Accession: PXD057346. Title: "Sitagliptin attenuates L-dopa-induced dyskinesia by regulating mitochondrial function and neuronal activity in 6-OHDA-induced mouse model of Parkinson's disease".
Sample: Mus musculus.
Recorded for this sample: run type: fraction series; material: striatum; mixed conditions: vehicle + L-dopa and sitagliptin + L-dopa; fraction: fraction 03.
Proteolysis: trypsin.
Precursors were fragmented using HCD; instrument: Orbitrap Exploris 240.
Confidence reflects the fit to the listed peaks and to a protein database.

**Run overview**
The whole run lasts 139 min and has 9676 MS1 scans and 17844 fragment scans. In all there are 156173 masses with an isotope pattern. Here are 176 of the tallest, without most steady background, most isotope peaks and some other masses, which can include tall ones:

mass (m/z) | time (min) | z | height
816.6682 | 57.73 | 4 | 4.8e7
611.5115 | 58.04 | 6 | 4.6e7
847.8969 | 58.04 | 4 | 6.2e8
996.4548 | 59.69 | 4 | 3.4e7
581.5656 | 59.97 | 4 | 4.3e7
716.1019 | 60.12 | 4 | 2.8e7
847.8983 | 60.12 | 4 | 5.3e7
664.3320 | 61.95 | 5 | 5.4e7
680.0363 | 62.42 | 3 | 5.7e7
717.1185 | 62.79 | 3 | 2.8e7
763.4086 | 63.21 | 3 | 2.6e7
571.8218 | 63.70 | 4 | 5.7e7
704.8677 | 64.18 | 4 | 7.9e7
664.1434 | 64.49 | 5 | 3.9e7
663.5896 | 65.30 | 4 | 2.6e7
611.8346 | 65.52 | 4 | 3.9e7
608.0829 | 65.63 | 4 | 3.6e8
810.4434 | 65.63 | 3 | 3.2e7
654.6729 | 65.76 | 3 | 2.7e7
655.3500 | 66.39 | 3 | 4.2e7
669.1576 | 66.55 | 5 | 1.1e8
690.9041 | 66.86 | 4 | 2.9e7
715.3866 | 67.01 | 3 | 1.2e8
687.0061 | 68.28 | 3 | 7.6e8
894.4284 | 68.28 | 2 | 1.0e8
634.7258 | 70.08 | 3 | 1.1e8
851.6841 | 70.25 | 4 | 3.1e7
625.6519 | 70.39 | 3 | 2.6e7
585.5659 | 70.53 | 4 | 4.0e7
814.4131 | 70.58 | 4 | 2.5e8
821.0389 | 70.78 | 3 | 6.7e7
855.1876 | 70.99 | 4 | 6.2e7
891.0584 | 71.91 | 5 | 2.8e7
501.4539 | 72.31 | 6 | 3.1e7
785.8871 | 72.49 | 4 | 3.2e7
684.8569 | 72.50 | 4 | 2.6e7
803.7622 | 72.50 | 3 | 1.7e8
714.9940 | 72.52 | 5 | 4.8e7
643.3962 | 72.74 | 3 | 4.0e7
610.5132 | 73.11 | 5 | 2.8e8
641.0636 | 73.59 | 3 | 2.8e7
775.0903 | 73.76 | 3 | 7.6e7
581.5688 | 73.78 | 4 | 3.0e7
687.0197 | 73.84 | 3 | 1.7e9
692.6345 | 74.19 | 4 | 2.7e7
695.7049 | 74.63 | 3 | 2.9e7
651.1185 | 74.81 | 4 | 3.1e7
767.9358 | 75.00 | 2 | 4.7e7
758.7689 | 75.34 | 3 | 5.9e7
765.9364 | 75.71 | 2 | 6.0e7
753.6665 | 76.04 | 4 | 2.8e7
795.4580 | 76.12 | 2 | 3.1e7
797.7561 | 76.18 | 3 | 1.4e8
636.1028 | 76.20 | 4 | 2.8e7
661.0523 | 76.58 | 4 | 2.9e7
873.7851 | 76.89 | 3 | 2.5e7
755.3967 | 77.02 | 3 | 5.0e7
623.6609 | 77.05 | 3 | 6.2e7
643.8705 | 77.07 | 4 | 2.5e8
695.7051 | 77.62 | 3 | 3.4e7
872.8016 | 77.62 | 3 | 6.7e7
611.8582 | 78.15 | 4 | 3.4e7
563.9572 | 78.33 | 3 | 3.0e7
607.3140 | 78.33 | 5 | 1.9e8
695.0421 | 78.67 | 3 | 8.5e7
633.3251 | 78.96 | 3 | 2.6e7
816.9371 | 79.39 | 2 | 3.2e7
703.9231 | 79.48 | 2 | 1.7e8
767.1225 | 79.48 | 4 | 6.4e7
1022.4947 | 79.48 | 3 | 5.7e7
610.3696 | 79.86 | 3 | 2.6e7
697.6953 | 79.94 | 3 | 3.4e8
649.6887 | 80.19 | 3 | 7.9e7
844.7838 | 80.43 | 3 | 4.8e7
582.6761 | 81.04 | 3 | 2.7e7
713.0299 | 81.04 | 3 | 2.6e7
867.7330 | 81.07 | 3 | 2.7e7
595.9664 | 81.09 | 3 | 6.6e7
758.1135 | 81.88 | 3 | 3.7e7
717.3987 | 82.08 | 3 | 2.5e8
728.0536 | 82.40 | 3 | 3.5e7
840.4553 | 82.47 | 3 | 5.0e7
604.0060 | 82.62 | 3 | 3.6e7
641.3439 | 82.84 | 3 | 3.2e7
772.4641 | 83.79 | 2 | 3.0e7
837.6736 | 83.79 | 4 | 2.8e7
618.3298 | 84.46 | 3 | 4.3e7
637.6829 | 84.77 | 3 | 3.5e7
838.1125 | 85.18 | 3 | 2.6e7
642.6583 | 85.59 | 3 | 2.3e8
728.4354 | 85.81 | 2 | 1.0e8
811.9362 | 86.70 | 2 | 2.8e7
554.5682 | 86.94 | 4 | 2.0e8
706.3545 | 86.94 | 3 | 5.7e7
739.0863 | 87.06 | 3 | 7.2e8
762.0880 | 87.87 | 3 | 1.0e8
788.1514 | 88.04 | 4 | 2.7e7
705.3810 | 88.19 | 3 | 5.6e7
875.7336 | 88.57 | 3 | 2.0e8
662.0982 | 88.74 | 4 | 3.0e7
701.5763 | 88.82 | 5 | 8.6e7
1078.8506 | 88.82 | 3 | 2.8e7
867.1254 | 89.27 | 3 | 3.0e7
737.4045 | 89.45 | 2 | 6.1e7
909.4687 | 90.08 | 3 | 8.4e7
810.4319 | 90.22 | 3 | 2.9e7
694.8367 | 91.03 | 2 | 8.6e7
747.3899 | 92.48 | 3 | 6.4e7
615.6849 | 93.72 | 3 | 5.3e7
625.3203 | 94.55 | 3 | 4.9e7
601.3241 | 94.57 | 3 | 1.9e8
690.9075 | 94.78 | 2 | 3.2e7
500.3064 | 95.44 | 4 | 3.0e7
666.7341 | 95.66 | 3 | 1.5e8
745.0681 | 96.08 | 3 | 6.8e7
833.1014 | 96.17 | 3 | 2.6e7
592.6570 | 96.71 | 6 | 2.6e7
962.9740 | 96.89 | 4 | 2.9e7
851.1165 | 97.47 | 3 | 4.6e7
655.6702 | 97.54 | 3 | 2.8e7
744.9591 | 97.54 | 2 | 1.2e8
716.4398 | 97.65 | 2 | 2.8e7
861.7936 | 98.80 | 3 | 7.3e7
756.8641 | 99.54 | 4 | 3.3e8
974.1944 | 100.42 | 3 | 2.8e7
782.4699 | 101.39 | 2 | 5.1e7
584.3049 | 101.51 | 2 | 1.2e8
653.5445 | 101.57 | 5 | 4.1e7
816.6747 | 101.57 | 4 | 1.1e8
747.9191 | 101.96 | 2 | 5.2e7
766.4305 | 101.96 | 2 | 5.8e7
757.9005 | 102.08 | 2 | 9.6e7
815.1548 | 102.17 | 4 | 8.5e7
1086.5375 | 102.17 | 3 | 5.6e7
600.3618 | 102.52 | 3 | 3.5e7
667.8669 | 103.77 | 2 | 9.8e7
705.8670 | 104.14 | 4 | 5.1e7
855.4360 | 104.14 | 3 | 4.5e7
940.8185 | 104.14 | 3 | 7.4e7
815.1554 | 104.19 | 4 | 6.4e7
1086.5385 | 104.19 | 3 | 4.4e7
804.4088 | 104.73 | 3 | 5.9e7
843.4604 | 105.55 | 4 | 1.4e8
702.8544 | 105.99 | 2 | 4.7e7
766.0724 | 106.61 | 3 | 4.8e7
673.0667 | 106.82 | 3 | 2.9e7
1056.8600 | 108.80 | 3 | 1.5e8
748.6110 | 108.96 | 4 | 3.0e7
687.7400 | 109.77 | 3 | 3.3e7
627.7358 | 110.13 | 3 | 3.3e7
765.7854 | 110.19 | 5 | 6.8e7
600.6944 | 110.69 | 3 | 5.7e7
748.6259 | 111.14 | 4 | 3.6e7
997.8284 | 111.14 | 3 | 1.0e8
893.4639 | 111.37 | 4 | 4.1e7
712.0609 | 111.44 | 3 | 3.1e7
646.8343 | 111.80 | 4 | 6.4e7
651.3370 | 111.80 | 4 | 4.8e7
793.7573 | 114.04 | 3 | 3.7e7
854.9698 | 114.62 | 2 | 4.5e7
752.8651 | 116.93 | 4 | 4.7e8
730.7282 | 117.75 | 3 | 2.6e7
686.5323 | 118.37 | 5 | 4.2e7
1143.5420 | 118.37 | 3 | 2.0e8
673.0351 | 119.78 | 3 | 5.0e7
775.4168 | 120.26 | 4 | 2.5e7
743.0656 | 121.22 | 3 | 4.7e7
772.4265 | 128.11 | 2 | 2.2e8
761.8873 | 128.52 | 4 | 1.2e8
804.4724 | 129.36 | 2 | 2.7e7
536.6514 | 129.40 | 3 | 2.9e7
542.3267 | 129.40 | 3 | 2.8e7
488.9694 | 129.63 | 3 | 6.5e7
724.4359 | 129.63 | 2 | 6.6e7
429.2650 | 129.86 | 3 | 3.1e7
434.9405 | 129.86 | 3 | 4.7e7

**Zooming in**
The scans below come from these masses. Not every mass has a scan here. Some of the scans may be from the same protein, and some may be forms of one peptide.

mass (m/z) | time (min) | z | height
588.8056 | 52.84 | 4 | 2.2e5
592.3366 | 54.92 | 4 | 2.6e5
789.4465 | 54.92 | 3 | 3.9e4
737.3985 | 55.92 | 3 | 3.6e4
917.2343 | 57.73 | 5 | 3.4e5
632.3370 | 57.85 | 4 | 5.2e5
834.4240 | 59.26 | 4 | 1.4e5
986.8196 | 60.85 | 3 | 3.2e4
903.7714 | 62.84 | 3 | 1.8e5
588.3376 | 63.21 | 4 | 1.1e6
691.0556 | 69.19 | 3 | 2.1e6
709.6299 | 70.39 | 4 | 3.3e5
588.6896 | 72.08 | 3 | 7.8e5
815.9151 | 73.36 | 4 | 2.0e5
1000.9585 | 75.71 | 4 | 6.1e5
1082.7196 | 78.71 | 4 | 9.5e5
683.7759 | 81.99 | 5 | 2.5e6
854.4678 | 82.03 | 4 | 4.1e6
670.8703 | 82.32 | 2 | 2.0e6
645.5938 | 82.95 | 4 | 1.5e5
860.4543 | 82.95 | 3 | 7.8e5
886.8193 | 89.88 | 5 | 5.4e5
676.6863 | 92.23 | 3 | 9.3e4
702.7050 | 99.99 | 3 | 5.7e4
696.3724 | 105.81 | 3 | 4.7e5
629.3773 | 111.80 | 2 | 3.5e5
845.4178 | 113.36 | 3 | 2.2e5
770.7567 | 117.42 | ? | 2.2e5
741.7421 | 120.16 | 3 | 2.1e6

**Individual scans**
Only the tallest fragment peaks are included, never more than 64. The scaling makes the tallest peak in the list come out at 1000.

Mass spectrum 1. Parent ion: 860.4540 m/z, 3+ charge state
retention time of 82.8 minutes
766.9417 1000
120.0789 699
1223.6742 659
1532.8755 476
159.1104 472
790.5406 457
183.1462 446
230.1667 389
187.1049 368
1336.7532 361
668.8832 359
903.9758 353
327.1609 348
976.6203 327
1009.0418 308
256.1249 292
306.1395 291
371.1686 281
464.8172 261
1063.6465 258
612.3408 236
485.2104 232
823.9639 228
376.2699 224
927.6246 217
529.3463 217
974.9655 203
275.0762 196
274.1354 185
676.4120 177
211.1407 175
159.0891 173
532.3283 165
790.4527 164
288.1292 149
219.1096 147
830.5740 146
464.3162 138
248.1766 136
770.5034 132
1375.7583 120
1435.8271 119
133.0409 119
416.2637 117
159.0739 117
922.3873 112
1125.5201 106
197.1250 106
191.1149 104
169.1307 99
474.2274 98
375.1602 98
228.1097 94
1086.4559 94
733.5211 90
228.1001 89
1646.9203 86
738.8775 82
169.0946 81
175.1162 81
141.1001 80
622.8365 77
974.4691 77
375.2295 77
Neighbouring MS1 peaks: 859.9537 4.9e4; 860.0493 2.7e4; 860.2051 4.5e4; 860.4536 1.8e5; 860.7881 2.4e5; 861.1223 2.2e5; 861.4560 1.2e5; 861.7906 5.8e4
Candidates:
#1 SVSAFAPIC(cam)NPVLC(cam)SWGK(tmt)K(tmt), 99%
From: S-formylglutathione hydrolase (Esd, Q9R0P3)
Ions assigned:
- y1, 376.2699
- y2, 733.5211
- y3, 790.5406
- y4, 976.6203
- y5, 1063.6465
- y5 2+, 532.3283
- y6, 1223.6742
- y6 2+, 612.3408
- y7, 1336.7532
- y7 2+, 668.8832
- y8, 1435.8271
- y9, 1532.8755
- y9 2+, 766.9417
- y10, 1646.9203
- y10 2+, 823.9639
- y11 2+, 903.9758
- y13 2+, 1009.0418
- b2, 187.1049
- b3, 274.1354
- b2-H2O, 169.0946
- b3-H2O, 256.1249
- b4-H2O, 327.1609
- b5-H2O, 474.2274
- a2, 159.1104
- int(SA), 159.0739
- int(PV-CO), 169.1307
- int(PI-CO), 183.1462
- int(AF-CO), 191.1149
- int(PV), 197.1250
- int(PI), 211.1407
- int(AF), 219.1096
- int(C(cam)N), 275.0762
- int(SAF-H2O), 288.1292
- int(SAF), 306.1395
- int(PIC(cam)), 371.1686
- int(PIC(cam)N), 485.2104
- Imm-F, 120.0789
- Imm-C(cam), 133.0409
- Imm-W, 159.0891
- cleaved tag, 230.1667

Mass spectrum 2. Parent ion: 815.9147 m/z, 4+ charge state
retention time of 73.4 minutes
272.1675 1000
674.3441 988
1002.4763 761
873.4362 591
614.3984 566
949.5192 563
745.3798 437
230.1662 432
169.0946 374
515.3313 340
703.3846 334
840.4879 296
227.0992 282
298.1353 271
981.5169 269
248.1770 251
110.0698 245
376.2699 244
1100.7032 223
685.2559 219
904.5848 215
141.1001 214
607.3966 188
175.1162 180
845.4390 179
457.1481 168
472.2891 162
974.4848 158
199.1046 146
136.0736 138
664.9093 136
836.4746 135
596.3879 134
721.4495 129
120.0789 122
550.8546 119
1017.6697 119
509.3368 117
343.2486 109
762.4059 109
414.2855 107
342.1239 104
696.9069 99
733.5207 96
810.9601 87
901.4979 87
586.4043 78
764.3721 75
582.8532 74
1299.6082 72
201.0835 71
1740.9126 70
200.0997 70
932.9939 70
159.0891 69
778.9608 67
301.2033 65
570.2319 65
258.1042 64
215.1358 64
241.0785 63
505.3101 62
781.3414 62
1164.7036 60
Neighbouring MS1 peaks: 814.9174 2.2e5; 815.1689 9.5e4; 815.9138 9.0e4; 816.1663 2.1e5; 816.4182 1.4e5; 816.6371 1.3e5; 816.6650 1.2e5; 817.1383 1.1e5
Candidates:
#1 (tmt)-IESDAQEPAEPEDDLDIM(ox)LGNK(tmt)K(tmt), 99%
From: Eukaryotic translation initiation factor 2 subunit 2 (Eif2s2, Q99L45)
Ions assigned:
- y1, 376.2699
- y2, 733.5207
- y4, 904.5848
- y5, 1017.6697
- y5 2+, 509.3368
- y6, 1164.7036
- y6 2+, 582.8532
- y8 2+, 696.9069
- y10 2+, 810.9601
- y12 2+, 932.9939
- y13 2+, 981.5169
- b1, 343.2486
- b2, 472.2891
- b4, 674.3441
- b5, 745.3798
- b6, 873.4362
- b7, 1002.4763
- b10, 1299.6082
- y6-CH4SO, 1100.7032
- y6-CH4SO 2+, 550.8546
- y8-CH4SO 2+, 664.9093
- y10-CH4SO 2+, 778.9608
- y13-CH4SO 2+, 949.5192
- a6, 845.4390
- a7, 974.4848
- int(EPA), 298.1353
- int(PED), 342.1239
- int(PEDD), 457.1481
- int(PEDDL), 570.2319
- int(PEDDLD), 685.2559
- cleaved tag, 230.1662

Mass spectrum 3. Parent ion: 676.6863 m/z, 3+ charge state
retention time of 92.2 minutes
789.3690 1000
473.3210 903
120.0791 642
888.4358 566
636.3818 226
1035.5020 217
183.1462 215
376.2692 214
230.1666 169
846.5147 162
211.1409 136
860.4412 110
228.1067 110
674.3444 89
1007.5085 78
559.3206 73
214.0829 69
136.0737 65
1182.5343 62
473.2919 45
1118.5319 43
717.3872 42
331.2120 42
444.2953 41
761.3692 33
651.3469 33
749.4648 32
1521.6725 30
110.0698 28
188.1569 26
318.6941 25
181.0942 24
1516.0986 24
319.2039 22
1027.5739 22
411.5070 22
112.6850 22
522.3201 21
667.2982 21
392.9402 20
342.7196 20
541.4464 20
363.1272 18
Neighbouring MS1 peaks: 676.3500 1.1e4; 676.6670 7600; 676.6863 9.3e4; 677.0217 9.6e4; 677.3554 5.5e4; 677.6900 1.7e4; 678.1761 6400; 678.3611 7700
Candidates:
#1 (tmt)-TLDDDVFM(ox)PLYPK(tmt), 99%
From: PAX3- and PAX7-binding protein 1 (Paxbp1, P58501)
Ions assigned:
- y1, 376.2692
- y2, 473.3210
- y3, 636.3818
- y3 2+, 318.6941
- y4, 749.4648
- y5, 846.5147
- b1, 331.2120
- b2, 444.2953
- b3, 559.3206
- b4, 674.3444
- b5, 789.3690
- b6, 888.4358
- b7, 1035.5020
- b8, 1182.5343
- b8-CH4SO, 1118.5319
- a6, 860.4412
- a7, 1007.5085
- int(PL-CO), 183.1462
- int(PL), 211.1409
- Imm-F, 120.0791
- Imm-Y, 136.0737
- cleaved tag, 230.1666

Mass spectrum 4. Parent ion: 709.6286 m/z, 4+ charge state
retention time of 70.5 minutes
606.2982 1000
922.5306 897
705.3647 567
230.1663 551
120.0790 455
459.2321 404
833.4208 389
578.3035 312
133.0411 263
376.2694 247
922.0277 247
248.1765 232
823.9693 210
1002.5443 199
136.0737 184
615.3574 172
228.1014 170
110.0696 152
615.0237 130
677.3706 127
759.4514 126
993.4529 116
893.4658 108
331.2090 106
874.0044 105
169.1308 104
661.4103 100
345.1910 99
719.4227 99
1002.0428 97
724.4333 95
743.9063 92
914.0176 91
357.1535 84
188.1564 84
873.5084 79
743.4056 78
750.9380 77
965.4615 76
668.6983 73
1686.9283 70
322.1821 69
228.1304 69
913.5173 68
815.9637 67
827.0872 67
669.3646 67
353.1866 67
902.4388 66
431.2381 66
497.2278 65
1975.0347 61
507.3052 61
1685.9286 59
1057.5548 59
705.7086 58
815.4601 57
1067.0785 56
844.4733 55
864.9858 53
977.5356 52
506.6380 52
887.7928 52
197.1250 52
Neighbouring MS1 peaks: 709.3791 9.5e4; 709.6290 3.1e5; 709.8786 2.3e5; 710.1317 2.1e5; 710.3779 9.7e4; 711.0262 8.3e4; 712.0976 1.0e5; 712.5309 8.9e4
Candidates:
#1 (tmt)-DNFVQC(cam)PVEALK(tmt)WEERK(tmt), 99%
From: Nocturnin (Noct, O35710)
Ions assigned:
- y1, 376.2694
- y3, 661.4103
- y3 2+, 331.2090
- y8 2+, 759.4514
- y8 3+, 506.6380
- y9 2+, 823.9693
- y10 2+, 873.5084
- y11 2+, 922.0277
- y11 3+, 615.0237
- y12 2+, 1002.0428
- b1, 345.1910
- b2, 459.2321
- b3, 606.2982
- b4, 705.3647
- b5, 833.4208
- b6, 993.4529
- y8-NH3 2+, 750.9380
- y9-NH3 2+, 815.4601
- y10-NH3 2+, 864.9858
- y11-NH3 2+, 913.5173
- y13-NH3 2+, 1057.5548
- a2, 431.2381
- a3, 578.3035
- a4, 677.3706
- a6, 965.4615
- int(PV-CO), 169.1308
- int(PV), 197.1250
- int(VQ), 228.1304
- int(C(cam)PV), 357.1535
- Imm-F, 120.0790
- Imm-C(cam), 133.0411
- cleaved tag, 230.1663
- y11 3+ isotope, 615.3574
- y9-NH3 2+ isotope, 815.9637
- y10 2+ isotope, 874.0044
- y11-NH3 2+ isotope, 914.0176
- y12 2+ isotope, 1002.5443

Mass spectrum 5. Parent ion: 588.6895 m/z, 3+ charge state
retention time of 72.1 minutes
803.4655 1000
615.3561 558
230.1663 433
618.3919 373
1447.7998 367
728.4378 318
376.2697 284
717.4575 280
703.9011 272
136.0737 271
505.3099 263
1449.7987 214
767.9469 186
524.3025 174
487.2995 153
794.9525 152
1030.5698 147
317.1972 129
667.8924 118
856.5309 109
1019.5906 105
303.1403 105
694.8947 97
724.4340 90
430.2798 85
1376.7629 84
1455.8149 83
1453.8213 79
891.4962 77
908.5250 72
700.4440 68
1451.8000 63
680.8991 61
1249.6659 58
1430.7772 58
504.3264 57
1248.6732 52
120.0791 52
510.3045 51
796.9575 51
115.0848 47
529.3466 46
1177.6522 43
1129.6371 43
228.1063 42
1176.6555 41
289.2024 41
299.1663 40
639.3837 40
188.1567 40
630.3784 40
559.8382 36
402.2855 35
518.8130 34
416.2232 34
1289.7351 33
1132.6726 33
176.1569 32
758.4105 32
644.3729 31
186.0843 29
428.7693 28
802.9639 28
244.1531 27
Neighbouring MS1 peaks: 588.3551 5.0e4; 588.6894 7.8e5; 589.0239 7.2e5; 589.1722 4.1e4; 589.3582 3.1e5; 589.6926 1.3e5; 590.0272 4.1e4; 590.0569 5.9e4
Candidates:
#1 (tmt)-SLGQIYRVLEK(tmt), 99%
From: Vesicular glutamate transporter 2 (Slc17a6, Q8BLE7)
Ions assigned:
- y1, 376.2697
- y2, 505.3099
- y3, 618.3919
- y4, 717.4575
- y6 2+, 518.8130
- y8 2+, 639.3837
- y9 2+, 667.8924
- y10 2+, 724.4340
- b1, 317.1972
- b2, 430.2798
- b3, 487.2995
- b4, 615.3561
- b5, 728.4378
- b6, 891.4962
- b7 2+, 524.3025
- b9 2+, 630.3784
- b10 2+, 694.8947
- y2-H2O 2+, 244.1531
- y5-NH3, 856.5309
- y5-NH3 2+, 428.7693
- y6-NH3, 1019.5906
- y6-NH3 2+, 510.3045
- y7-NH3, 1132.6726
- b7-NH3, 1030.5698
- b8-NH3, 1129.6371
- a1, 289.2024
- a2, 402.2855
- a5, 700.4440
- int(GQ), 186.0843
- int(LGQ), 299.1663
- Imm-Y, 136.0737
- cleaved tag, 230.1663

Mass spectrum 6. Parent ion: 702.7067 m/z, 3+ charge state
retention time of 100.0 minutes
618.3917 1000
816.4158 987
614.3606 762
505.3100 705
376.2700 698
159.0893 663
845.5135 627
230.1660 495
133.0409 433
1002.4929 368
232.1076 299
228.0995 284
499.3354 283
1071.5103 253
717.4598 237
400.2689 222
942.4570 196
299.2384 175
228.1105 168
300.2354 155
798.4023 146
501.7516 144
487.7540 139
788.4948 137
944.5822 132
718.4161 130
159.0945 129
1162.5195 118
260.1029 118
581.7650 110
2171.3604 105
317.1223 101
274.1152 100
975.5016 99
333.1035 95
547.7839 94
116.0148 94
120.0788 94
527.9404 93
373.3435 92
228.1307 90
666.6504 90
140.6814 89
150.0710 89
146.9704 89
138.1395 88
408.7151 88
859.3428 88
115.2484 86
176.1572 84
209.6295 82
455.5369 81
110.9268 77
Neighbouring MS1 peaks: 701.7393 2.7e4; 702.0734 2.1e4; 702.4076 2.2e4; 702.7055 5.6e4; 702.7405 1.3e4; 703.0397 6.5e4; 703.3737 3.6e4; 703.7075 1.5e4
Candidates:
#1 (tmt)-GLVDSN(deam)WC(cam)VGAVLEK(tmt), 98%
From: Mitochondrial import receptor subunit TOM40B (Tomm40l, Q9CZR3)
Ions assigned:
- y1, 376.2700
- y2, 505.3100
- y3, 618.3917
- y4, 717.4598
- y5, 788.4948
- y6, 845.5135
- y7, 944.5822
- b2, 400.2689
- b3, 499.3354
- b4, 614.3606
- b6, 816.4158
- b7, 1002.4929
- b8, 1162.5195
- b6-H2O, 798.4023
- int(VGA), 228.1307
- int(C(cam)V-CO), 232.1076
- int(C(cam)V), 260.1029
- int(C(cam)VG), 317.1223
- Imm-C(cam), 133.0409
- Imm-W, 159.0893
- cleaved tag, 230.1660

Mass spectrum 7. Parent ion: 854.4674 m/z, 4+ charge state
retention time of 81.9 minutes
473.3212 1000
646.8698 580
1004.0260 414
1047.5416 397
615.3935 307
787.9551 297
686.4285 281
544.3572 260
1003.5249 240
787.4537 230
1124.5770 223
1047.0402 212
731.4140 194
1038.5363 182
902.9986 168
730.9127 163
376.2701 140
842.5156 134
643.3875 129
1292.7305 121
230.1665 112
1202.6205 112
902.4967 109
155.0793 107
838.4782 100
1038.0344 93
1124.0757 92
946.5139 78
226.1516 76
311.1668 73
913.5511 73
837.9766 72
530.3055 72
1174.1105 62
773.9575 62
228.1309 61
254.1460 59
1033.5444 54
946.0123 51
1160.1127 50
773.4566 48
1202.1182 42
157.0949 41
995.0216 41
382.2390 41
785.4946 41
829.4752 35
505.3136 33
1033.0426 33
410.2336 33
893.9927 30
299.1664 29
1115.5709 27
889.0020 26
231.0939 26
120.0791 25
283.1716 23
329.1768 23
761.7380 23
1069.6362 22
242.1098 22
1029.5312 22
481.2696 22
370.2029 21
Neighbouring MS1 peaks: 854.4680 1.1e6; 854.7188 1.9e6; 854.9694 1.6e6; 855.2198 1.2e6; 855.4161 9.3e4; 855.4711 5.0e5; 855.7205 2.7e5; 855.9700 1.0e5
Candidates:
#1 (tmt)-GATALPLRAPDPAITESDSPGVGVAGVAAAPK(tmt), 99%
From: Tyrosine-protein kinase ABL2 (Abl2, Q4JIM5)
Ions assigned:
- y1, 376.2701
- y2, 473.3212
- y3, 544.3572
- y4, 615.3935
- y5, 686.4285
- y6, 785.4946
- y7, 842.5156
- y8, 913.5511
- y10, 1069.6362
- b4, 530.3055
- b5, 643.3875
- b8 2+, 505.3136
- b11, 1292.7305
- b11 2+, 646.8698
- b13 2+, 730.9127
- b14 2+, 787.4537
- b15 2+, 837.9766
- b16 2+, 902.4967
- b17 2+, 946.0123
- b18 2+, 1003.5249
- b19 2+, 1047.0402
- b21 2+, 1124.0757
- b23 2+, 1202.1182
- b19-H2O 2+, 1038.0344
- b19-NH3 2+, 1038.5363
- b21-NH3 2+, 1115.5709
- int(PG), 155.0793
- int(GV), 157.0949
- int(GVA), 228.1309
- int(TE), 231.0939
- int(SPG), 242.1098
- int(PGV), 254.1460
- int(AGVA), 299.1664
- int(PGVG), 311.1668
- int(PGVGV), 410.2336
- int(PGVGVA), 481.2696
- cleaved tag, 230.1665
- b13 2+ isotope, 731.4140
- b14 2+ isotope, 787.9551
- b15 2+ isotope, 838.4782
- b16 2+ isotope, 902.9986
- b17 2+ isotope, 946.5139
- b18 2+ isotope, 1004.0260
- b19 2+ isotope, 1047.5416
- b21 2+ isotope, 1124.5770
- b23 2+ isotope, 1202.6205

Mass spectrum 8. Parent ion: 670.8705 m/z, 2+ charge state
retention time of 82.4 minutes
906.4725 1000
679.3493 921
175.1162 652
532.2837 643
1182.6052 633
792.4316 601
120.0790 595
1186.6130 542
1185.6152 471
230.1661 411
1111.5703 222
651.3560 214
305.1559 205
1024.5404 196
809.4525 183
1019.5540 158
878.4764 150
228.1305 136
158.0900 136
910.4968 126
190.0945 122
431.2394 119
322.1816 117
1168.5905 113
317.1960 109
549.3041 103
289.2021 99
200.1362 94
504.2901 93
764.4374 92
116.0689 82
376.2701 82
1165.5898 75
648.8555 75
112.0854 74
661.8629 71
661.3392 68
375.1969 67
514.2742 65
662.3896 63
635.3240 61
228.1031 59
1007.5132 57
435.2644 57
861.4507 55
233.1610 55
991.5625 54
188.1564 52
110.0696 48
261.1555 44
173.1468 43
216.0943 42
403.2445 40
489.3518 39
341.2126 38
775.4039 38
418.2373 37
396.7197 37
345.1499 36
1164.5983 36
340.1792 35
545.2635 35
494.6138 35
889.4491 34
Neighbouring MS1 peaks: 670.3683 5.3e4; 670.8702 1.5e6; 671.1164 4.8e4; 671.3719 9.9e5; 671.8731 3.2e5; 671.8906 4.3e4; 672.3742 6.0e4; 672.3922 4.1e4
Candidates:
#1 (tmt)-SNTFLNIFR, 99%
From: Metabotropic glutamate receptor 1 (Grm1, P97772)
Ions assigned:
- y1, 175.1162
- y2, 322.1816
- y3, 435.2644
- y4, 549.3041
- y5, 662.3896
- y6, 809.4525
- y7, 910.4968
- y8, 1024.5404
- b1, 317.1960
- b2, 431.2394
- b3, 532.2837
- b4, 679.3493
- b5, 792.4316
- b6, 906.4725
- b7, 1019.5540
- y1-NH3, 158.0900
- y2-NH3, 305.1559
- y3-NH3, 418.2373
- y6-NH3 2+, 396.7197
- y8-NH3, 1007.5132
- b3-H2O, 514.2742
- b4-H2O, 661.3392
- b5-NH3, 775.4039
- b6-NH3, 889.4491
- a1, 289.2021
- a2, 403.2445
- a3, 504.2901
- a4, 651.3560
- a5, 764.4374
- a6, 878.4764
- a7, 991.5625
- p-H2O 2+, 661.8629
- int(LN-CO), 200.1362
- int(NT), 216.0943
- int(LN), 228.1305
- int(FL-CO), 233.1610
- int(FL), 261.1555
- int(LNI), 341.2126
- int(FLN), 375.1969
- Imm-R-NH3, 112.0854
- Imm-F, 120.0790
- cleaved tag, 230.1661

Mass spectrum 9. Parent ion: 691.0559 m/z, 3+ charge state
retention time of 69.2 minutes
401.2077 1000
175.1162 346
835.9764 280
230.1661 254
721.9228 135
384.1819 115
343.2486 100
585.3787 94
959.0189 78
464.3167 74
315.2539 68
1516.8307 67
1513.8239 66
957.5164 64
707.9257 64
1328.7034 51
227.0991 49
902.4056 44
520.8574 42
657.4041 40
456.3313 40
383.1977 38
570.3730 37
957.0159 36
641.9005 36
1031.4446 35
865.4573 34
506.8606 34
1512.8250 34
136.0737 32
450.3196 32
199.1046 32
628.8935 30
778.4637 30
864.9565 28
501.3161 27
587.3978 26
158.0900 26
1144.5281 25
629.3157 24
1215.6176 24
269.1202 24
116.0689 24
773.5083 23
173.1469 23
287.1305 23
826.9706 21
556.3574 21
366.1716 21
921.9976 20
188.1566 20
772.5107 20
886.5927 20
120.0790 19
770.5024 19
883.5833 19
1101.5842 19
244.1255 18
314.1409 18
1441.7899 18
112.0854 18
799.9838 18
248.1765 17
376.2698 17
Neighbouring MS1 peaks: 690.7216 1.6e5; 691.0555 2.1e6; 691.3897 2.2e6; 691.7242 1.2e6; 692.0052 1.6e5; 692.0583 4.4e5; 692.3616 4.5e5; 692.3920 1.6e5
Candidates:
#1 (tmt)-ILNK(tmt)IESGELDPER, 99%
From: Ras-related protein Rab-4A (Rab4a, P56371)
Ions assigned:
- y1, 175.1162
- y3, 401.2077
- y5, 629.3157
- y8, 902.4056
- y9, 1031.4446
- y10, 1144.5281
- y13 2+, 864.9565
- b1, 343.2486
- b2, 456.3313
- b3, 570.3730
- b4 2+, 464.3167
- b5 2+, 520.8574
- b6 2+, 585.3787
- b7 2+, 628.8935
- b8 2+, 657.4041
- b9 2+, 721.9228
- b10 2+, 778.4637
- b11 2+, 835.9764
- y1-NH3, 158.0900
- y2-NH3, 287.1305
- y3-H2O, 383.1977
- y3-NH3, 384.1819
- b11-H2O 2+, 826.9706
- a1, 315.2539
- int(PE-CO), 199.1046
- int(PE), 227.0991
- Imm-R-NH3, 112.0854
- cleaved tag, 230.1661
- y13 2+ isotope, 865.4573

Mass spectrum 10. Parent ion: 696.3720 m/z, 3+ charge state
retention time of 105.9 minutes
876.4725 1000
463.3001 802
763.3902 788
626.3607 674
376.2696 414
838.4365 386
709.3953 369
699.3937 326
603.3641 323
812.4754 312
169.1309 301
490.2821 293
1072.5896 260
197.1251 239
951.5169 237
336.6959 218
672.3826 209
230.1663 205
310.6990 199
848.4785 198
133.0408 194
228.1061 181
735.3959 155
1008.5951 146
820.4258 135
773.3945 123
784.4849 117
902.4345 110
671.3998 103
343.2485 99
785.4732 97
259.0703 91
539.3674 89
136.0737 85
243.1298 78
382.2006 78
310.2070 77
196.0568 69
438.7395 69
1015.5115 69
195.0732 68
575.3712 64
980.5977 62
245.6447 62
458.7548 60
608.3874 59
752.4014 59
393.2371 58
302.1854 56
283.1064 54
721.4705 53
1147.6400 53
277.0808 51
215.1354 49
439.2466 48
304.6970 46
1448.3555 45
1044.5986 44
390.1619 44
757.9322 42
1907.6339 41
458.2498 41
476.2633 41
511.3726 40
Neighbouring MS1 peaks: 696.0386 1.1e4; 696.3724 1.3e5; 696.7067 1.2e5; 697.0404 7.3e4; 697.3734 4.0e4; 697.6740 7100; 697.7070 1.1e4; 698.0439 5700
Candidates:
#1 (tmt)-LM(ox)LC(cam)LPVLEM(ox)YSK(tmt), 99%
From: Exocyst complex component 6B (Exoc6b, A6H5Z3)
Ions assigned:
- y1, 376.2696
- y2, 463.3001
- y3, 626.3607
- y4, 773.3945
- y5, 902.4345
- y6, 1015.5115
- b1, 343.2485
- b2, 490.2821
- b3, 603.3641
- b4, 763.3902
- b5, 876.4725
- b7, 1072.5896
- y4-CH4SO, 709.3953
- y5-CH4SO, 838.4365
- y6-CH4SO, 951.5169
- y8-CH4SO, 1147.6400
- b3-CH4SO, 539.3674
- b4-CH4SO, 699.3937
- b5-CH4SO, 812.4754
- b7-CH4SO, 1008.5951
- a3, 575.3712
- a4, 735.3959
- a5, 848.4785
- a7, 1044.5986
- int(PV-CO), 169.1309
- int(PV), 197.1251
- int(LE-CO), 215.1354
- int(LE), 243.1298
- int(EM(ox)-H2O), 259.0703
- int(EM(ox)), 277.0808
- int(LPV), 310.2070
- int(LEM(ox)), 390.1619
- int(PVLE), 439.2466
- Imm-C(cam), 133.0408
- Imm-Y, 136.0737
- cleaved tag, 230.1663

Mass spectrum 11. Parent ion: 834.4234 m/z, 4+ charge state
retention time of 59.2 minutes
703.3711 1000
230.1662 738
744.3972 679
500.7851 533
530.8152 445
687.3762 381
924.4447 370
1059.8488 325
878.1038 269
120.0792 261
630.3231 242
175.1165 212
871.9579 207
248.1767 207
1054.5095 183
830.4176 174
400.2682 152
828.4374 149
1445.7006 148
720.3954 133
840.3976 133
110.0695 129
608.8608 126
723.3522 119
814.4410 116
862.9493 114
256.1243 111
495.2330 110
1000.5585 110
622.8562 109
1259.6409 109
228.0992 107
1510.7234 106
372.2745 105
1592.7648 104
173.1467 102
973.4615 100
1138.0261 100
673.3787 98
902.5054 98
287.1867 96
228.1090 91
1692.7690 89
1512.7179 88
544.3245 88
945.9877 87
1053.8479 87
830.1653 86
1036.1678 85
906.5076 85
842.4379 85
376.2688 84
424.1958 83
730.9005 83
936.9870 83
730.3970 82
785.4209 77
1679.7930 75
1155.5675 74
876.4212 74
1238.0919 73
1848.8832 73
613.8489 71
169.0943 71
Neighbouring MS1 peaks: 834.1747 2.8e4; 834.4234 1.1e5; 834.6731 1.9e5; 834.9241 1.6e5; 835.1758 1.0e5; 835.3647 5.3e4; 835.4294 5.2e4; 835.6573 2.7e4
Candidates:
#1 (tmt)-GISTDK(tmt)PSENPASFGESGDK(tmt)YSAFR, 99%
From: Synergin gamma (Synrg, Q5SV85)
Ions assigned:
- y1, 175.1165
- y6, 1000.5585
- y6 2+, 500.7851
- y9, 1259.6409
- y9 2+, 630.3231
- y11, 1445.7006
- y11 2+, 723.3522
- y12, 1592.7648
- y13, 1679.7930
- y13 2+, 840.3976
- y15 2+, 924.4447
- y19 2+, 1138.0261
- y20 3+, 878.1038
- b1, 287.1867
- b2, 400.2682
- b5, 703.3711
- b6 2+, 530.8152
- b8 2+, 622.8562
- b9 2+, 687.3762
- b10 2+, 744.3972
- b12 2+, 828.4374
- b13 2+, 871.9579
- b8-H2O 2+, 613.8489
- b13-H2O 2+, 862.9493
- a2, 372.2745
- p-NH3 4+, 830.1653
- int(PA), 169.0943
- int(PAS), 256.1243
- Imm-F, 120.0792
- cleaved tag, 230.1662
- p-NH3 4+ isotope, 830.4176

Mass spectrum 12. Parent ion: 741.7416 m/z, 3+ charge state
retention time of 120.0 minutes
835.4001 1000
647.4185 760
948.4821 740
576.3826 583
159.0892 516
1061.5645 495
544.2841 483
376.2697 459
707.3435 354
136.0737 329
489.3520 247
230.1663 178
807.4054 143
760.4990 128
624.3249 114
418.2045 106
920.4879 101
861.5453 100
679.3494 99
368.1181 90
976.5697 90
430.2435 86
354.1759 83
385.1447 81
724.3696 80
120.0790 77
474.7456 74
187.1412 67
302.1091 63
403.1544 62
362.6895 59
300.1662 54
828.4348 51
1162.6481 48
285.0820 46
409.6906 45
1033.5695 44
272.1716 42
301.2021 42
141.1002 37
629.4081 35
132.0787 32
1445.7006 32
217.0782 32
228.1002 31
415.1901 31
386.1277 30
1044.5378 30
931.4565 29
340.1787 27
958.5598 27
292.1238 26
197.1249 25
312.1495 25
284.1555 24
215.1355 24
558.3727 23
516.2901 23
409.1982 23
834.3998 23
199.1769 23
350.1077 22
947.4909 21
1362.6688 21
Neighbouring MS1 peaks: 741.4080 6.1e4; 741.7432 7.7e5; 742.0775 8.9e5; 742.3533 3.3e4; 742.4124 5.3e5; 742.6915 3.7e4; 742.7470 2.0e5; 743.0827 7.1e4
Candidates:
#1 (tmt)-AENYQLLWDTIASLK(tmt), 99%
From: Discs large MAGUK scaffold protein 2 (Dlg2, D3YUZ8)
Ions assigned:
- y1, 376.2697
- y2, 489.3520
- y3, 576.3826
- y4, 647.4185
- y5, 760.4990
- y6, 861.5453
- y7, 976.5697
- y8, 1162.6481
- b1, 301.2021
- b2, 430.2435
- b3, 544.2841
- b4, 707.3435
- b5, 835.4001
- b6, 948.4821
- b7, 1061.5645
- b9, 1362.6688
- y3-H2O, 558.3727
- y4-H2O, 629.4081
- y7-H2O, 958.5598
- b6-NH3, 931.4565
- b7-NH3, 1044.5378
- b10-H2O, 1445.7006
- a3, 516.2901
- a4, 679.3494
- a5, 807.4054
- a6, 920.4879
- a7, 1033.5695
- int(TI-CO), 187.1412
- int(TI-H2O), 197.1249
- int(TI), 215.1355
- int(DT), 217.0782
- int(LW-CO), 272.1716
- int(YQ), 292.1238
- int(LW), 300.1662
- int(WD), 302.1091
- int(WDT-H2O), 385.1447
- int(WDT), 403.1544
- int(LWD), 415.1901
- Imm-Y, 136.0737
- Imm-W, 159.0892
- cleaved tag, 230.1663

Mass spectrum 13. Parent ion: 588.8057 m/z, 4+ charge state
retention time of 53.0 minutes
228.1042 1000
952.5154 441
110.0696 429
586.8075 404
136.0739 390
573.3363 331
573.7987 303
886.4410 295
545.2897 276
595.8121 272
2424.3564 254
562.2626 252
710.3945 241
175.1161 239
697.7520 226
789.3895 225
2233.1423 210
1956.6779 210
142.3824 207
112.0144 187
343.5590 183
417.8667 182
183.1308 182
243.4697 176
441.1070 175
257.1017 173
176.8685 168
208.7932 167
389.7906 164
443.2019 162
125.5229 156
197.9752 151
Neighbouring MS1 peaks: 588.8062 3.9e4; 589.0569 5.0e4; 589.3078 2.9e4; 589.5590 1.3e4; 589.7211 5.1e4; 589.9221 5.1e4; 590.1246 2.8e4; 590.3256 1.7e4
Candidates:
#1 (tmt)-TLEHLEHTYLPQVSHYR, 99%
From: Exocyst complex component 6B (Exoc6b, A6H5Z3)
Ions assigned:
- y1, 175.1161
- y4, 562.2626
- y6, 789.3895
- y7, 886.4410
- b3, 573.3363
- b4, 710.3945
- b6, 952.5154
- b7 2+, 545.2897
- b8 2+, 595.8121
- b8-H2O 2+, 586.8075
- Imm-H, 110.0696
- Imm-Y, 136.0739

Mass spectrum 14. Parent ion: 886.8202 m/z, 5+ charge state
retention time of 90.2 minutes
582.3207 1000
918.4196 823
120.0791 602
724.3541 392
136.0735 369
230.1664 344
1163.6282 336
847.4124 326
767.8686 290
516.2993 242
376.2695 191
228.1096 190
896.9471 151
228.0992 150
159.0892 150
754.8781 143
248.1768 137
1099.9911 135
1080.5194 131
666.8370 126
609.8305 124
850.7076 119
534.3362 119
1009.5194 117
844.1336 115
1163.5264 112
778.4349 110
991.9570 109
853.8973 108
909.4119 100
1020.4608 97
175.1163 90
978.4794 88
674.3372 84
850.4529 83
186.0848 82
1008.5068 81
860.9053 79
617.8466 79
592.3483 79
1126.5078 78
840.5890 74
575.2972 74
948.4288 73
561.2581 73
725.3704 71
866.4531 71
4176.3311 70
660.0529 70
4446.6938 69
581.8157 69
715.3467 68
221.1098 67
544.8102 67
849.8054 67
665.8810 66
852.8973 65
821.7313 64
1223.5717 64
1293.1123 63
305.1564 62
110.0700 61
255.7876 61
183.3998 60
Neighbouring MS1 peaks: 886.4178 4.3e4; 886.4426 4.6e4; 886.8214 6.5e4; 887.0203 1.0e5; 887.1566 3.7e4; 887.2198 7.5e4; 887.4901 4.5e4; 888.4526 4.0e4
Candidates:
#1 (tmt)-GC(cam)NIK(tmt)GEDDSWDFGTGAGFYVNATEDPWK(tmt)ANYR at M+2, 99%
From: S-formylglutathione hydrolase (Esd, Q9R0P3)
Ions assigned:
- y1, 175.1163
- y7, 1163.6282
- y7 2+, 582.3207
- y10 2+, 754.8781
- y12 2+, 847.4124
- y13 2+, 896.9471
- y14 2+, 978.4794
- y16 2+, 1080.5194
- y20 2+, 1223.5717
- b3, 561.2581
- b4, 674.3372
- b5 2+, 516.2993
- b6 2+, 544.8102
- b8 2+, 666.8370
- b9 2+, 724.3541
- b10 2+, 767.8686
- b11 2+, 860.9053
- b12 2+, 918.4196
- b13 2+, 991.9570
- b14 2+, 1020.4608
- b18 2+, 1163.5264
- b9-H2O 2+, 715.3467
- b12-H2O 2+, 909.4119
- b17-NH3 2+, 1126.5078
- int(NA), 186.0848
- Imm-F, 120.0791
- Imm-Y, 136.0735
- Imm-W, 159.0892
- cleaved tag, 230.1664

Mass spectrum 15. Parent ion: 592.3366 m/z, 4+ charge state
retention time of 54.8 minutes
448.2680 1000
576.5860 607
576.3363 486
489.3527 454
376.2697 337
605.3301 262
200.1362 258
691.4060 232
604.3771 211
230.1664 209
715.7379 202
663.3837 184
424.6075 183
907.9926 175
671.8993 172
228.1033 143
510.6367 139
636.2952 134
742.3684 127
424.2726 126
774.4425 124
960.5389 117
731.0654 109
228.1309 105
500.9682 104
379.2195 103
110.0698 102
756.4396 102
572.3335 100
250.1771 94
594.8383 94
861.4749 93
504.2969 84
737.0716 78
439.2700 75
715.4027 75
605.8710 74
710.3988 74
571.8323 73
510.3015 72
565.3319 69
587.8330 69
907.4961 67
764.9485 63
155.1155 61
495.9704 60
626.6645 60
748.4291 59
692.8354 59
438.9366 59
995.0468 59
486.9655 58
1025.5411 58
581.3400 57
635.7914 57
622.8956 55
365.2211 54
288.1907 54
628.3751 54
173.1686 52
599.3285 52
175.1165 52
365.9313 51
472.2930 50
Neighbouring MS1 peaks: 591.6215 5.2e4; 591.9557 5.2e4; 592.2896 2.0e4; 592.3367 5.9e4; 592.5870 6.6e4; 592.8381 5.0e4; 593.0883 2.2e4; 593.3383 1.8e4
Candidates:
#1 (tmt)-LREEIK(tmt)DVSM(ox)SDLK(tmt), 99%
From: Exocyst complex component 6B (Exoc6b, A6H5Z3)
Ions assigned:
- y1, 376.2697
- y2, 489.3527
- y3, 604.3771
- y4, 691.4060
- b2 2+, 250.1771
- b4 2+, 379.2195
- b7 2+, 671.8993
- b7 3+, 448.2680
- b9 2+, 764.9485
- b9 3+, 510.3015
- b12 3+, 626.6645
- y5-CH4SO, 774.4425
- y6-CH4SO, 861.4749
- y7-CH4SO, 960.5389
- b6-NH3 2+, 605.8710
- b7-NH3 2+, 663.3837
- b9-NH3 2+, 756.4396
- p-CH4SO 4+, 576.3363
- p-H2O 4+, 587.8330
- cleaved tag, 230.1664
- p-CH4SO 4+ isotope, 576.5860

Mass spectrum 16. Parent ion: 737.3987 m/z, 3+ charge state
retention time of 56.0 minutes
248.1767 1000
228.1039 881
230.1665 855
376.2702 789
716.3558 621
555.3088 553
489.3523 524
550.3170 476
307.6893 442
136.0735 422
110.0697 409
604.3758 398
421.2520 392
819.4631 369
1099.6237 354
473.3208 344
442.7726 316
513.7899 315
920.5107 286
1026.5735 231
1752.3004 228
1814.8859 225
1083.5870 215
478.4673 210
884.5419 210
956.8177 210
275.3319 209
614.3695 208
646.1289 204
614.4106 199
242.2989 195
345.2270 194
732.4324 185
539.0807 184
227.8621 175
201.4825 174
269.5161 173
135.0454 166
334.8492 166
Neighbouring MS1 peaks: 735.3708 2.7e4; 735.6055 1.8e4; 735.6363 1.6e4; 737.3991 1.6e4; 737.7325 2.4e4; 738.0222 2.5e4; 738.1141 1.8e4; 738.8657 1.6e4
Candidates:
#1 (tmt)-RLDINANTYTSQDLK(tmt), 99%
From: Nucleotide exchange factor SIL1 (Sil1, Q9EPK6)
Ions assigned:
- y1, 376.2702
- y2, 489.3523
- y3, 604.3758
- y4, 732.4324
- y5, 819.4631
- y6, 920.5107
- b3, 614.3695
- b3 2+, 307.6893
- b5 2+, 421.2520
- b7, 1026.5735
- b7 2+, 513.7899
- b8-H2O 2+, 555.3088
- Imm-Y, 136.0735
- cleaved tag, 230.1665

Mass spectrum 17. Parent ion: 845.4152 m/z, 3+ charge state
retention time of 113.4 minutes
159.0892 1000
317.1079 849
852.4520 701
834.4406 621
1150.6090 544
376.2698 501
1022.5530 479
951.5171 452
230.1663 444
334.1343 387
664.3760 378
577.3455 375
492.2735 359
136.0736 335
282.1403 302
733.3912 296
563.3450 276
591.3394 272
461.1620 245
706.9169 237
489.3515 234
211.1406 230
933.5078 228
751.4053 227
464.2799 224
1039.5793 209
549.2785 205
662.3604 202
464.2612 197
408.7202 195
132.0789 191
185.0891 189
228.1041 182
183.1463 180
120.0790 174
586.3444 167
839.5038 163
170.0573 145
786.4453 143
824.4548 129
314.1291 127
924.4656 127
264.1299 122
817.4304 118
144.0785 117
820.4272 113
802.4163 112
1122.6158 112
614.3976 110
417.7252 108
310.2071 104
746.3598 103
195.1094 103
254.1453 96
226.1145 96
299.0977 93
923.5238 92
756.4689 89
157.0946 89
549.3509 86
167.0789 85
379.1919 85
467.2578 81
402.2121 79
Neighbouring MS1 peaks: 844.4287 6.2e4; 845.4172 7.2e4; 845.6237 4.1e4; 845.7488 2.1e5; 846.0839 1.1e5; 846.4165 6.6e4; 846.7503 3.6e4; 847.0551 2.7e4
Candidates:
#1 (tmt)-SFISSTVAQPSEM(ox)PPSPLVWE, 99%
From: Serine/threonine-protein kinase NLK (Nlk, O54949)
Ions assigned:
- y2, 334.1343
- y8, 924.4656
- b2, 464.2612
- b3, 577.3455
- b4, 664.3760
- b5, 751.4053
- b6, 852.4520
- b7, 951.5171
- b8, 1022.5530
- b9, 1150.6090
- b5-H2O, 733.3912
- b6-H2O, 834.4406
- b7-H2O, 933.5078
- a3, 549.3509
- a6, 824.4548
- a7, 923.5238
- a9, 1122.6158
- int(PPS-H2O), 264.1299
- int(PPS), 282.1403
- int(PLV), 310.2071
- int(PSE), 314.1291
- int(PPSP), 379.1919
- int(PSEM(ox)), 461.1620
- int(PPSPL), 492.2735
- int(PPSPLV), 591.3394
- Imm-F, 120.0790
- Imm-W, 159.0892
- cleaved tag, 230.1663

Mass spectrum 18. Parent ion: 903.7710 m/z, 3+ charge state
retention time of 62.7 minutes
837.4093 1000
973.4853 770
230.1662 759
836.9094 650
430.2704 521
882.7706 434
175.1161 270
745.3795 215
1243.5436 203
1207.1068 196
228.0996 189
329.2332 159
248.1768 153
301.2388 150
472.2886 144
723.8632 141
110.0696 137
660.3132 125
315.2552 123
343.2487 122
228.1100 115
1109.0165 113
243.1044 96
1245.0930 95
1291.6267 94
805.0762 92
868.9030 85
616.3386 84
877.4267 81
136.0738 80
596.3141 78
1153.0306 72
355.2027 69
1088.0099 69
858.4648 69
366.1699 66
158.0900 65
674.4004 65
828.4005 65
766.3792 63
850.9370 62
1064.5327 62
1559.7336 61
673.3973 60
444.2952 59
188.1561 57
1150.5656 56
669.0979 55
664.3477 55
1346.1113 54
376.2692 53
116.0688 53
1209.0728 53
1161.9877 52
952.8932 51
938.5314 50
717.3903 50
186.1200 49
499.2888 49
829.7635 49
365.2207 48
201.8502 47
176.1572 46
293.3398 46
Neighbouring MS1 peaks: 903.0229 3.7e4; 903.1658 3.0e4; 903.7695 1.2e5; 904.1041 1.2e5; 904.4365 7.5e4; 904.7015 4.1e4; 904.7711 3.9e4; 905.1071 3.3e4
Candidates:
#1 (tmt)-IESGELDPERM(ox)GSGIQYGDAALR, 90%
From: Ras-related protein Rab-4A (Rab4a, P56371)
Ions assigned:
- y1, 175.1161
- y4, 430.2704
- y11, 1150.5656
- y16 2+, 868.9030
- b1, 343.2487
- b2, 472.2886
- b4, 616.3386
- b5, 745.3795
- b6, 858.4648
- b7, 973.4853
- b12, 1559.7336
- y1-NH3, 158.0900
- y16-CH4SO 2+, 836.9094
- a1, 315.2552
- a2, 444.2952
- a5, 717.3903
- Imm-Y, 136.0738
- cleaved tag, 230.1662
- y16-CH4SO 2+ isotope, 837.4093

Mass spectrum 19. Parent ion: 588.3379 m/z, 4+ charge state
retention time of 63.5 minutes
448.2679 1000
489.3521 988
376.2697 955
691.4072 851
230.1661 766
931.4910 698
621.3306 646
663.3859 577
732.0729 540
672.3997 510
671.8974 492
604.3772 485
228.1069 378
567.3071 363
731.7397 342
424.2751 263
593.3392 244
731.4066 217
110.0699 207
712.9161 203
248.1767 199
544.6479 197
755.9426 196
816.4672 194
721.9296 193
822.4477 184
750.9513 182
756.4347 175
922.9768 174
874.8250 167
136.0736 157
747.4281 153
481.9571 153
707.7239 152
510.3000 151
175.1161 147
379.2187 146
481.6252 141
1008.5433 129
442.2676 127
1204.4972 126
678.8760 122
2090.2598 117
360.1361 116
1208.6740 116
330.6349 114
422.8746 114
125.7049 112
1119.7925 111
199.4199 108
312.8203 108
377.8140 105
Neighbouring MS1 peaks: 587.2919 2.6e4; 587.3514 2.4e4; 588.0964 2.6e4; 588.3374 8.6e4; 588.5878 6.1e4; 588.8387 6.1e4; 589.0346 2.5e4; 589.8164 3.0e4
Relative to scan 15, the neutral mass is about 15.99 Da lighter. The peaks in common include that scan's b4 2+, b7 2+, b7 3+, b9 3+, y1, y2, y3 and y4. Moved by the same mass, divided by the ion's charge: that scan's b12 3+ to 621.3306.
Candidates:
#1 (tmt)-LREEIK(tmt)DVSMSDLK(tmt), 99%
From: Exocyst complex component 6B (Exoc6b, A6H5Z3)
Ions assigned:
- y1, 376.2697
- y2, 489.3521
- y3, 604.3772
- y4, 691.4072
- y5, 822.4477
- y7, 1008.5433
- b4 2+, 379.2187
- b7 2+, 671.8974
- b7 3+, 448.2679
- b9 3+, 510.3000
- b12 2+, 931.4910
- b12 3+, 621.3306
- b7-NH3 2+, 663.3859
- b8-NH3 2+, 712.9161
- b9-H2O 2+, 755.9426
- b9-NH3 2+, 756.4347
- b12-NH3 2+, 922.9768
- cleaved tag, 230.1661
- b7 2+ isotope, 672.3997

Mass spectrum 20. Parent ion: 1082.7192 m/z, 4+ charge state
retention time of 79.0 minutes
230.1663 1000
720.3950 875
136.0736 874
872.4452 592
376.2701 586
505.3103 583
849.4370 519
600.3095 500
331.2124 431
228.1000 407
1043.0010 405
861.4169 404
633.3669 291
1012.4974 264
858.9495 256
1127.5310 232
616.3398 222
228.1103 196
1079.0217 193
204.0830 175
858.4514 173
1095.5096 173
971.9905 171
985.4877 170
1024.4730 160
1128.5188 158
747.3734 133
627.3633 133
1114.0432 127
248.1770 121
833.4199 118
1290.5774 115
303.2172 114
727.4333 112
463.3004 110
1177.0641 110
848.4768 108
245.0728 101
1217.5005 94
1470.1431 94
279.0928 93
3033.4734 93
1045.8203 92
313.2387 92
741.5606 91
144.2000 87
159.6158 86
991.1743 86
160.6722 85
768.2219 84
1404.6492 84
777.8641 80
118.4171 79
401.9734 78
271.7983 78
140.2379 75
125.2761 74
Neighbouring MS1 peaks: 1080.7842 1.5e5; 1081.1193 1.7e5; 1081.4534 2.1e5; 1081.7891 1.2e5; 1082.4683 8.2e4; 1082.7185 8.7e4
Candidates:
#1 (tmt)-DDGM(ox)LSK(tmt)LC(cam)HSEMC(cam)RC(cam)AEENC(cam)FM(ox)QQSQEK(tmt), 25%
#2 (tmt)-DDGM(ox)LSK(tmt)LC(cam)HSEM(ox)C(cam)RC(cam)AEENC(cam)FMQQSQEK(tmt), 20%
#3 (tmt)-DDGMLSK(tmt)LC(cam)HSEM(ox)C(cam)RC(cam)AEENC(cam)FM(ox)QQSQEK(tmt), 10%
From: Complement C3 (C3, P01027), if the peptide is right
Ions assigned (best match):
- y1, 376.2701
- y2, 505.3103
- y3, 633.3669
- y4, 720.3950
- y3-NH3, 616.3398
- cleaved tag, 230.1663

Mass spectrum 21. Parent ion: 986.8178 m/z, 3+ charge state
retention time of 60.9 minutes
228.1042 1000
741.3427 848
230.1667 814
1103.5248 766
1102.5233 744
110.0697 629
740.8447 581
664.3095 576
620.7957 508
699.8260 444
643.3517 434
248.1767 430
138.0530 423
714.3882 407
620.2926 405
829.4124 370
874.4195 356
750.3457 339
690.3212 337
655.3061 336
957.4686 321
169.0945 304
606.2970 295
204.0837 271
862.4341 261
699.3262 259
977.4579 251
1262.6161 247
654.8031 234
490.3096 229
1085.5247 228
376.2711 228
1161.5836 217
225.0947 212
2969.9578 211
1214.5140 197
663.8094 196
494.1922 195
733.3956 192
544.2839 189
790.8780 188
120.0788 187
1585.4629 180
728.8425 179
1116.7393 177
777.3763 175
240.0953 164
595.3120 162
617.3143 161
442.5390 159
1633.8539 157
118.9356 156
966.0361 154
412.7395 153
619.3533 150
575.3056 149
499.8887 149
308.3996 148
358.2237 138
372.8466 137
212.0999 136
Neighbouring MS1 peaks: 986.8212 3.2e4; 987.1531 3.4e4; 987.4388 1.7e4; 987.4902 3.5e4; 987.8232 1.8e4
Candidates:
#1 (tmt)-QVC(cam)QELDHSATVVTIADENENK(tmt), 99%
From: Lymphocyte antigen 75 (Ly75, Q60767)
Ions assigned:
- y1, 376.2711
- y2, 490.3096
- y3, 619.3533
- y4, 733.3956
- y5, 862.4341
- y6, 977.4579
- y8, 1161.5836
- y9, 1262.6161
- b1, 358.2237
- b3, 617.3143
- b5, 874.4195
- b7, 1102.5233
- b8 2+, 620.2926
- b9 2+, 663.8094
- b10 2+, 699.3262
- b9-H2O 2+, 654.8031
- b10-H2O 2+, 690.3212
- b11-H2O 2+, 740.8447
- b11-NH3 2+, 741.3427
- b12-NH3 2+, 790.8780
- Imm-H, 110.0697
- cleaved tag, 230.1667
- b8 2+ isotope, 620.7957
- b9-H2O 2+ isotope, 655.3061
- b7 isotope, 1103.5248

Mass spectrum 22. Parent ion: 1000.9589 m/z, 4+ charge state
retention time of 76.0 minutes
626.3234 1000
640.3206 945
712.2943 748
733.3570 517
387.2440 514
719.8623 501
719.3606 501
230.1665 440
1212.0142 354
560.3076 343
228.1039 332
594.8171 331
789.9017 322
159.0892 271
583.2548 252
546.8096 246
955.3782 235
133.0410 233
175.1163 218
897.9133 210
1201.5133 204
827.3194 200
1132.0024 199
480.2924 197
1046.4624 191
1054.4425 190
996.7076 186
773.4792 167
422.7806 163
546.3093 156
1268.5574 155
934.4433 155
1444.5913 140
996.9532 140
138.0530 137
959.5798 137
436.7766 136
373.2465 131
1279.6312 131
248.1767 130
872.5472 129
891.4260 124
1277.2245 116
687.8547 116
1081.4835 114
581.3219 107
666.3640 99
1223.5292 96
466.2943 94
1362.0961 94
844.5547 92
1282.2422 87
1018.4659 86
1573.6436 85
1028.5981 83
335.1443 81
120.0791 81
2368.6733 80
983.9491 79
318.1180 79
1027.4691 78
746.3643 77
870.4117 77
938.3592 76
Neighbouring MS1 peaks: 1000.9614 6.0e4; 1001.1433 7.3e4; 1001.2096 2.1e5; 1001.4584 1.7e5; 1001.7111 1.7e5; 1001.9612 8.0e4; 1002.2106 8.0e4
Candidates:
#1 (tmt)-K(tmt)GEVSC(cam)C(cam)WIC(cam)TAC(cam)K(tmt)ENEFVQDEFTC(cam)R, 99%
From: Metabotropic glutamate receptor 1 (Grm1, P97772)
Ions assigned:
- y1, 175.1163
- y2, 335.1443
- y4, 583.2548
- y5, 712.2943
- y6, 827.3194
- y7, 955.3782
- y8, 1054.4425
- y9, 1201.5133
- y11, 1444.5913
- y12, 1573.6436
- y15 2+, 1081.4835
- y16 2+, 1132.0024
- y17 2+, 1212.0142
- y18 2+, 1268.5574
- b3, 773.4792
- b3 2+, 387.2440
- b4, 872.5472
- b4 2+, 436.7766
- b5, 959.5798
- b5 2+, 480.2924
- b6 2+, 560.3076
- b7, 1279.6312
- b7 2+, 640.3206
- b8 2+, 733.3570
- b9 2+, 789.9017
- y2-NH3, 318.1180
- y7-NH3, 938.3592
- a4, 844.5547
- p-NH3 4+, 996.7076
- Imm-F, 120.0791
- Imm-C(cam), 133.0410
- Imm-W, 159.0892
- cleaved tag, 230.1665
- p-NH3 4+ isotope, 996.9532

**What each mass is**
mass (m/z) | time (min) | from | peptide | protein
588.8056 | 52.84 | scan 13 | (tmt)-TLEHLEHTYLPQVSHYR | Exoc6b
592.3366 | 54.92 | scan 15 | (tmt)-LREEIK(tmt)DVSM(ox)SDLK(tmt) | Exoc6b
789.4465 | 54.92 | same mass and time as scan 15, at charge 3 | (tmt)-LREEIK(tmt)DVSM(ox)SDLK(tmt) | Exoc6b
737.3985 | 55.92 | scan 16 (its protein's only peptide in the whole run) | (tmt)-RLDINANTYTSQDLK(tmt) | Sil1 (rests on one peptide)
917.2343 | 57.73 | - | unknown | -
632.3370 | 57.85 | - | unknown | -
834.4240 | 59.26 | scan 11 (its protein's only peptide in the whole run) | (tmt)-GISTDK(tmt)PSENPASFGESGDK(tmt)YSAFR | Synrg (rests on one peptide)
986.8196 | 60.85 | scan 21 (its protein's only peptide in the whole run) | (tmt)-QVC(cam)QELDHSATVVTIADENENK(tmt) | Ly75 (rests on one peptide)
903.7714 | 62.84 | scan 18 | (tmt)-IESGELDPERM(ox)GSGIQYGDAALR | Rab4a
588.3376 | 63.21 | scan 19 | (tmt)-LREEIK(tmt)DVSMSDLK(tmt) | Exoc6b
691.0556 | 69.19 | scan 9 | (tmt)-ILNK(tmt)IESGELDPER | Rab4a
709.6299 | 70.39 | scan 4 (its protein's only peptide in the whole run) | (tmt)-DNFVQC(cam)PVEALK(tmt)WEERK(tmt) | Noct (rests on one peptide)
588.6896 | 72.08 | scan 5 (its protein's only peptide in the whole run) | (tmt)-SLGQIYRVLEK(tmt) | Slc17a6 (rests on one peptide)
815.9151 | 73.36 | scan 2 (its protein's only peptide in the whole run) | (tmt)-IESDAQEPAEPEDDLDIM(ox)LGNK(tmt)K(tmt) | Eif2s2 (rests on one peptide)
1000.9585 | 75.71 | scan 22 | (tmt)-K(tmt)GEVSC(cam)C(cam)WIC(cam)TAC(cam)K(tmt)ENEFVQDEFTC(cam)R | Grm1
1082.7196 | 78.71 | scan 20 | (tmt)-DDGM(ox)LSK(tmt)LC(cam)HSEMC(cam)RC(cam)AEENC(cam)FM(ox)QQSQEK(tmt) (only a guess) | C3, if the peptide is right
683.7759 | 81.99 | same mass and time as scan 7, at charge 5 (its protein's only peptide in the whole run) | (tmt)-GATALPLRAPDPAITESDSPGVGVAGVAAAPK(tmt) | Abl2 (rests on one peptide)
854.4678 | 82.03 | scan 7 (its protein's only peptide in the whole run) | (tmt)-GATALPLRAPDPAITESDSPGVGVAGVAAAPK(tmt) | Abl2 (rests on one peptide)
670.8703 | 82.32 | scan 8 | (tmt)-SNTFLNIFR | Grm1
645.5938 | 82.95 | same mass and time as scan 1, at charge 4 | SVSAFAPIC(cam)NPVLC(cam)SWGK(tmt)K(tmt) | Esd
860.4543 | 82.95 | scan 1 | SVSAFAPIC(cam)NPVLC(cam)SWGK(tmt)K(tmt) | Esd
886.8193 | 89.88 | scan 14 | (tmt)-GC(cam)NIK(tmt)GEDDSWDFGTGAGFYVNATEDPWK(tmt)ANYR at M+2 | Esd
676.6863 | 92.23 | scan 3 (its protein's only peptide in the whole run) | (tmt)-TLDDDVFM(ox)PLYPK(tmt) | Paxbp1 (rests on one peptide)
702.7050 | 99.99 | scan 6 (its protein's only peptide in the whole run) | (tmt)-GLVDSN(deam)WC(cam)VGAVLEK(tmt) | Tomm40l (rests on one peptide)
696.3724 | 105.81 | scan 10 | (tmt)-LM(ox)LC(cam)LPVLEM(ox)YSK(tmt) | Exoc6b
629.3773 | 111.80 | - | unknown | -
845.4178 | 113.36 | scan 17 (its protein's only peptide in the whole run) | (tmt)-SFISSTVAQPSEM(ox)PPSPLVWE | Nlk (rests on one peptide)
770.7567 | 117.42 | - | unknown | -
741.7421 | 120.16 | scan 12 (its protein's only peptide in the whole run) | (tmt)-AENYQLLWDTIASLK(tmt) | Dlg2 (rests on one peptide)

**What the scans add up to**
- Scans 1 and 14: 2 peptides of S-formylglutathione hydrolase (Esd, Q9R0P3). These scans cover residues 87-119 and 168-186 of its 282 residues.
- Scans 8 and 22: 2 peptides of Metabotropic glutamate receptor 1 (Grm1, P97772). These scans cover residues 538-563 and 869-877 of its 1199 residues.
- Scans 9 and 18: 2 peptides of Ras-related protein Rab-4A (Rab4a, P56371). These scans cover residues 174-200 of its 218 residues.
- Scans 10, 13, 15 and 19: 3 peptides of Exocyst complex component 6B (Exoc6b, A6H5Z3). These scans cover residues 133-145, 161-177 and 189-202 of its 810 residues.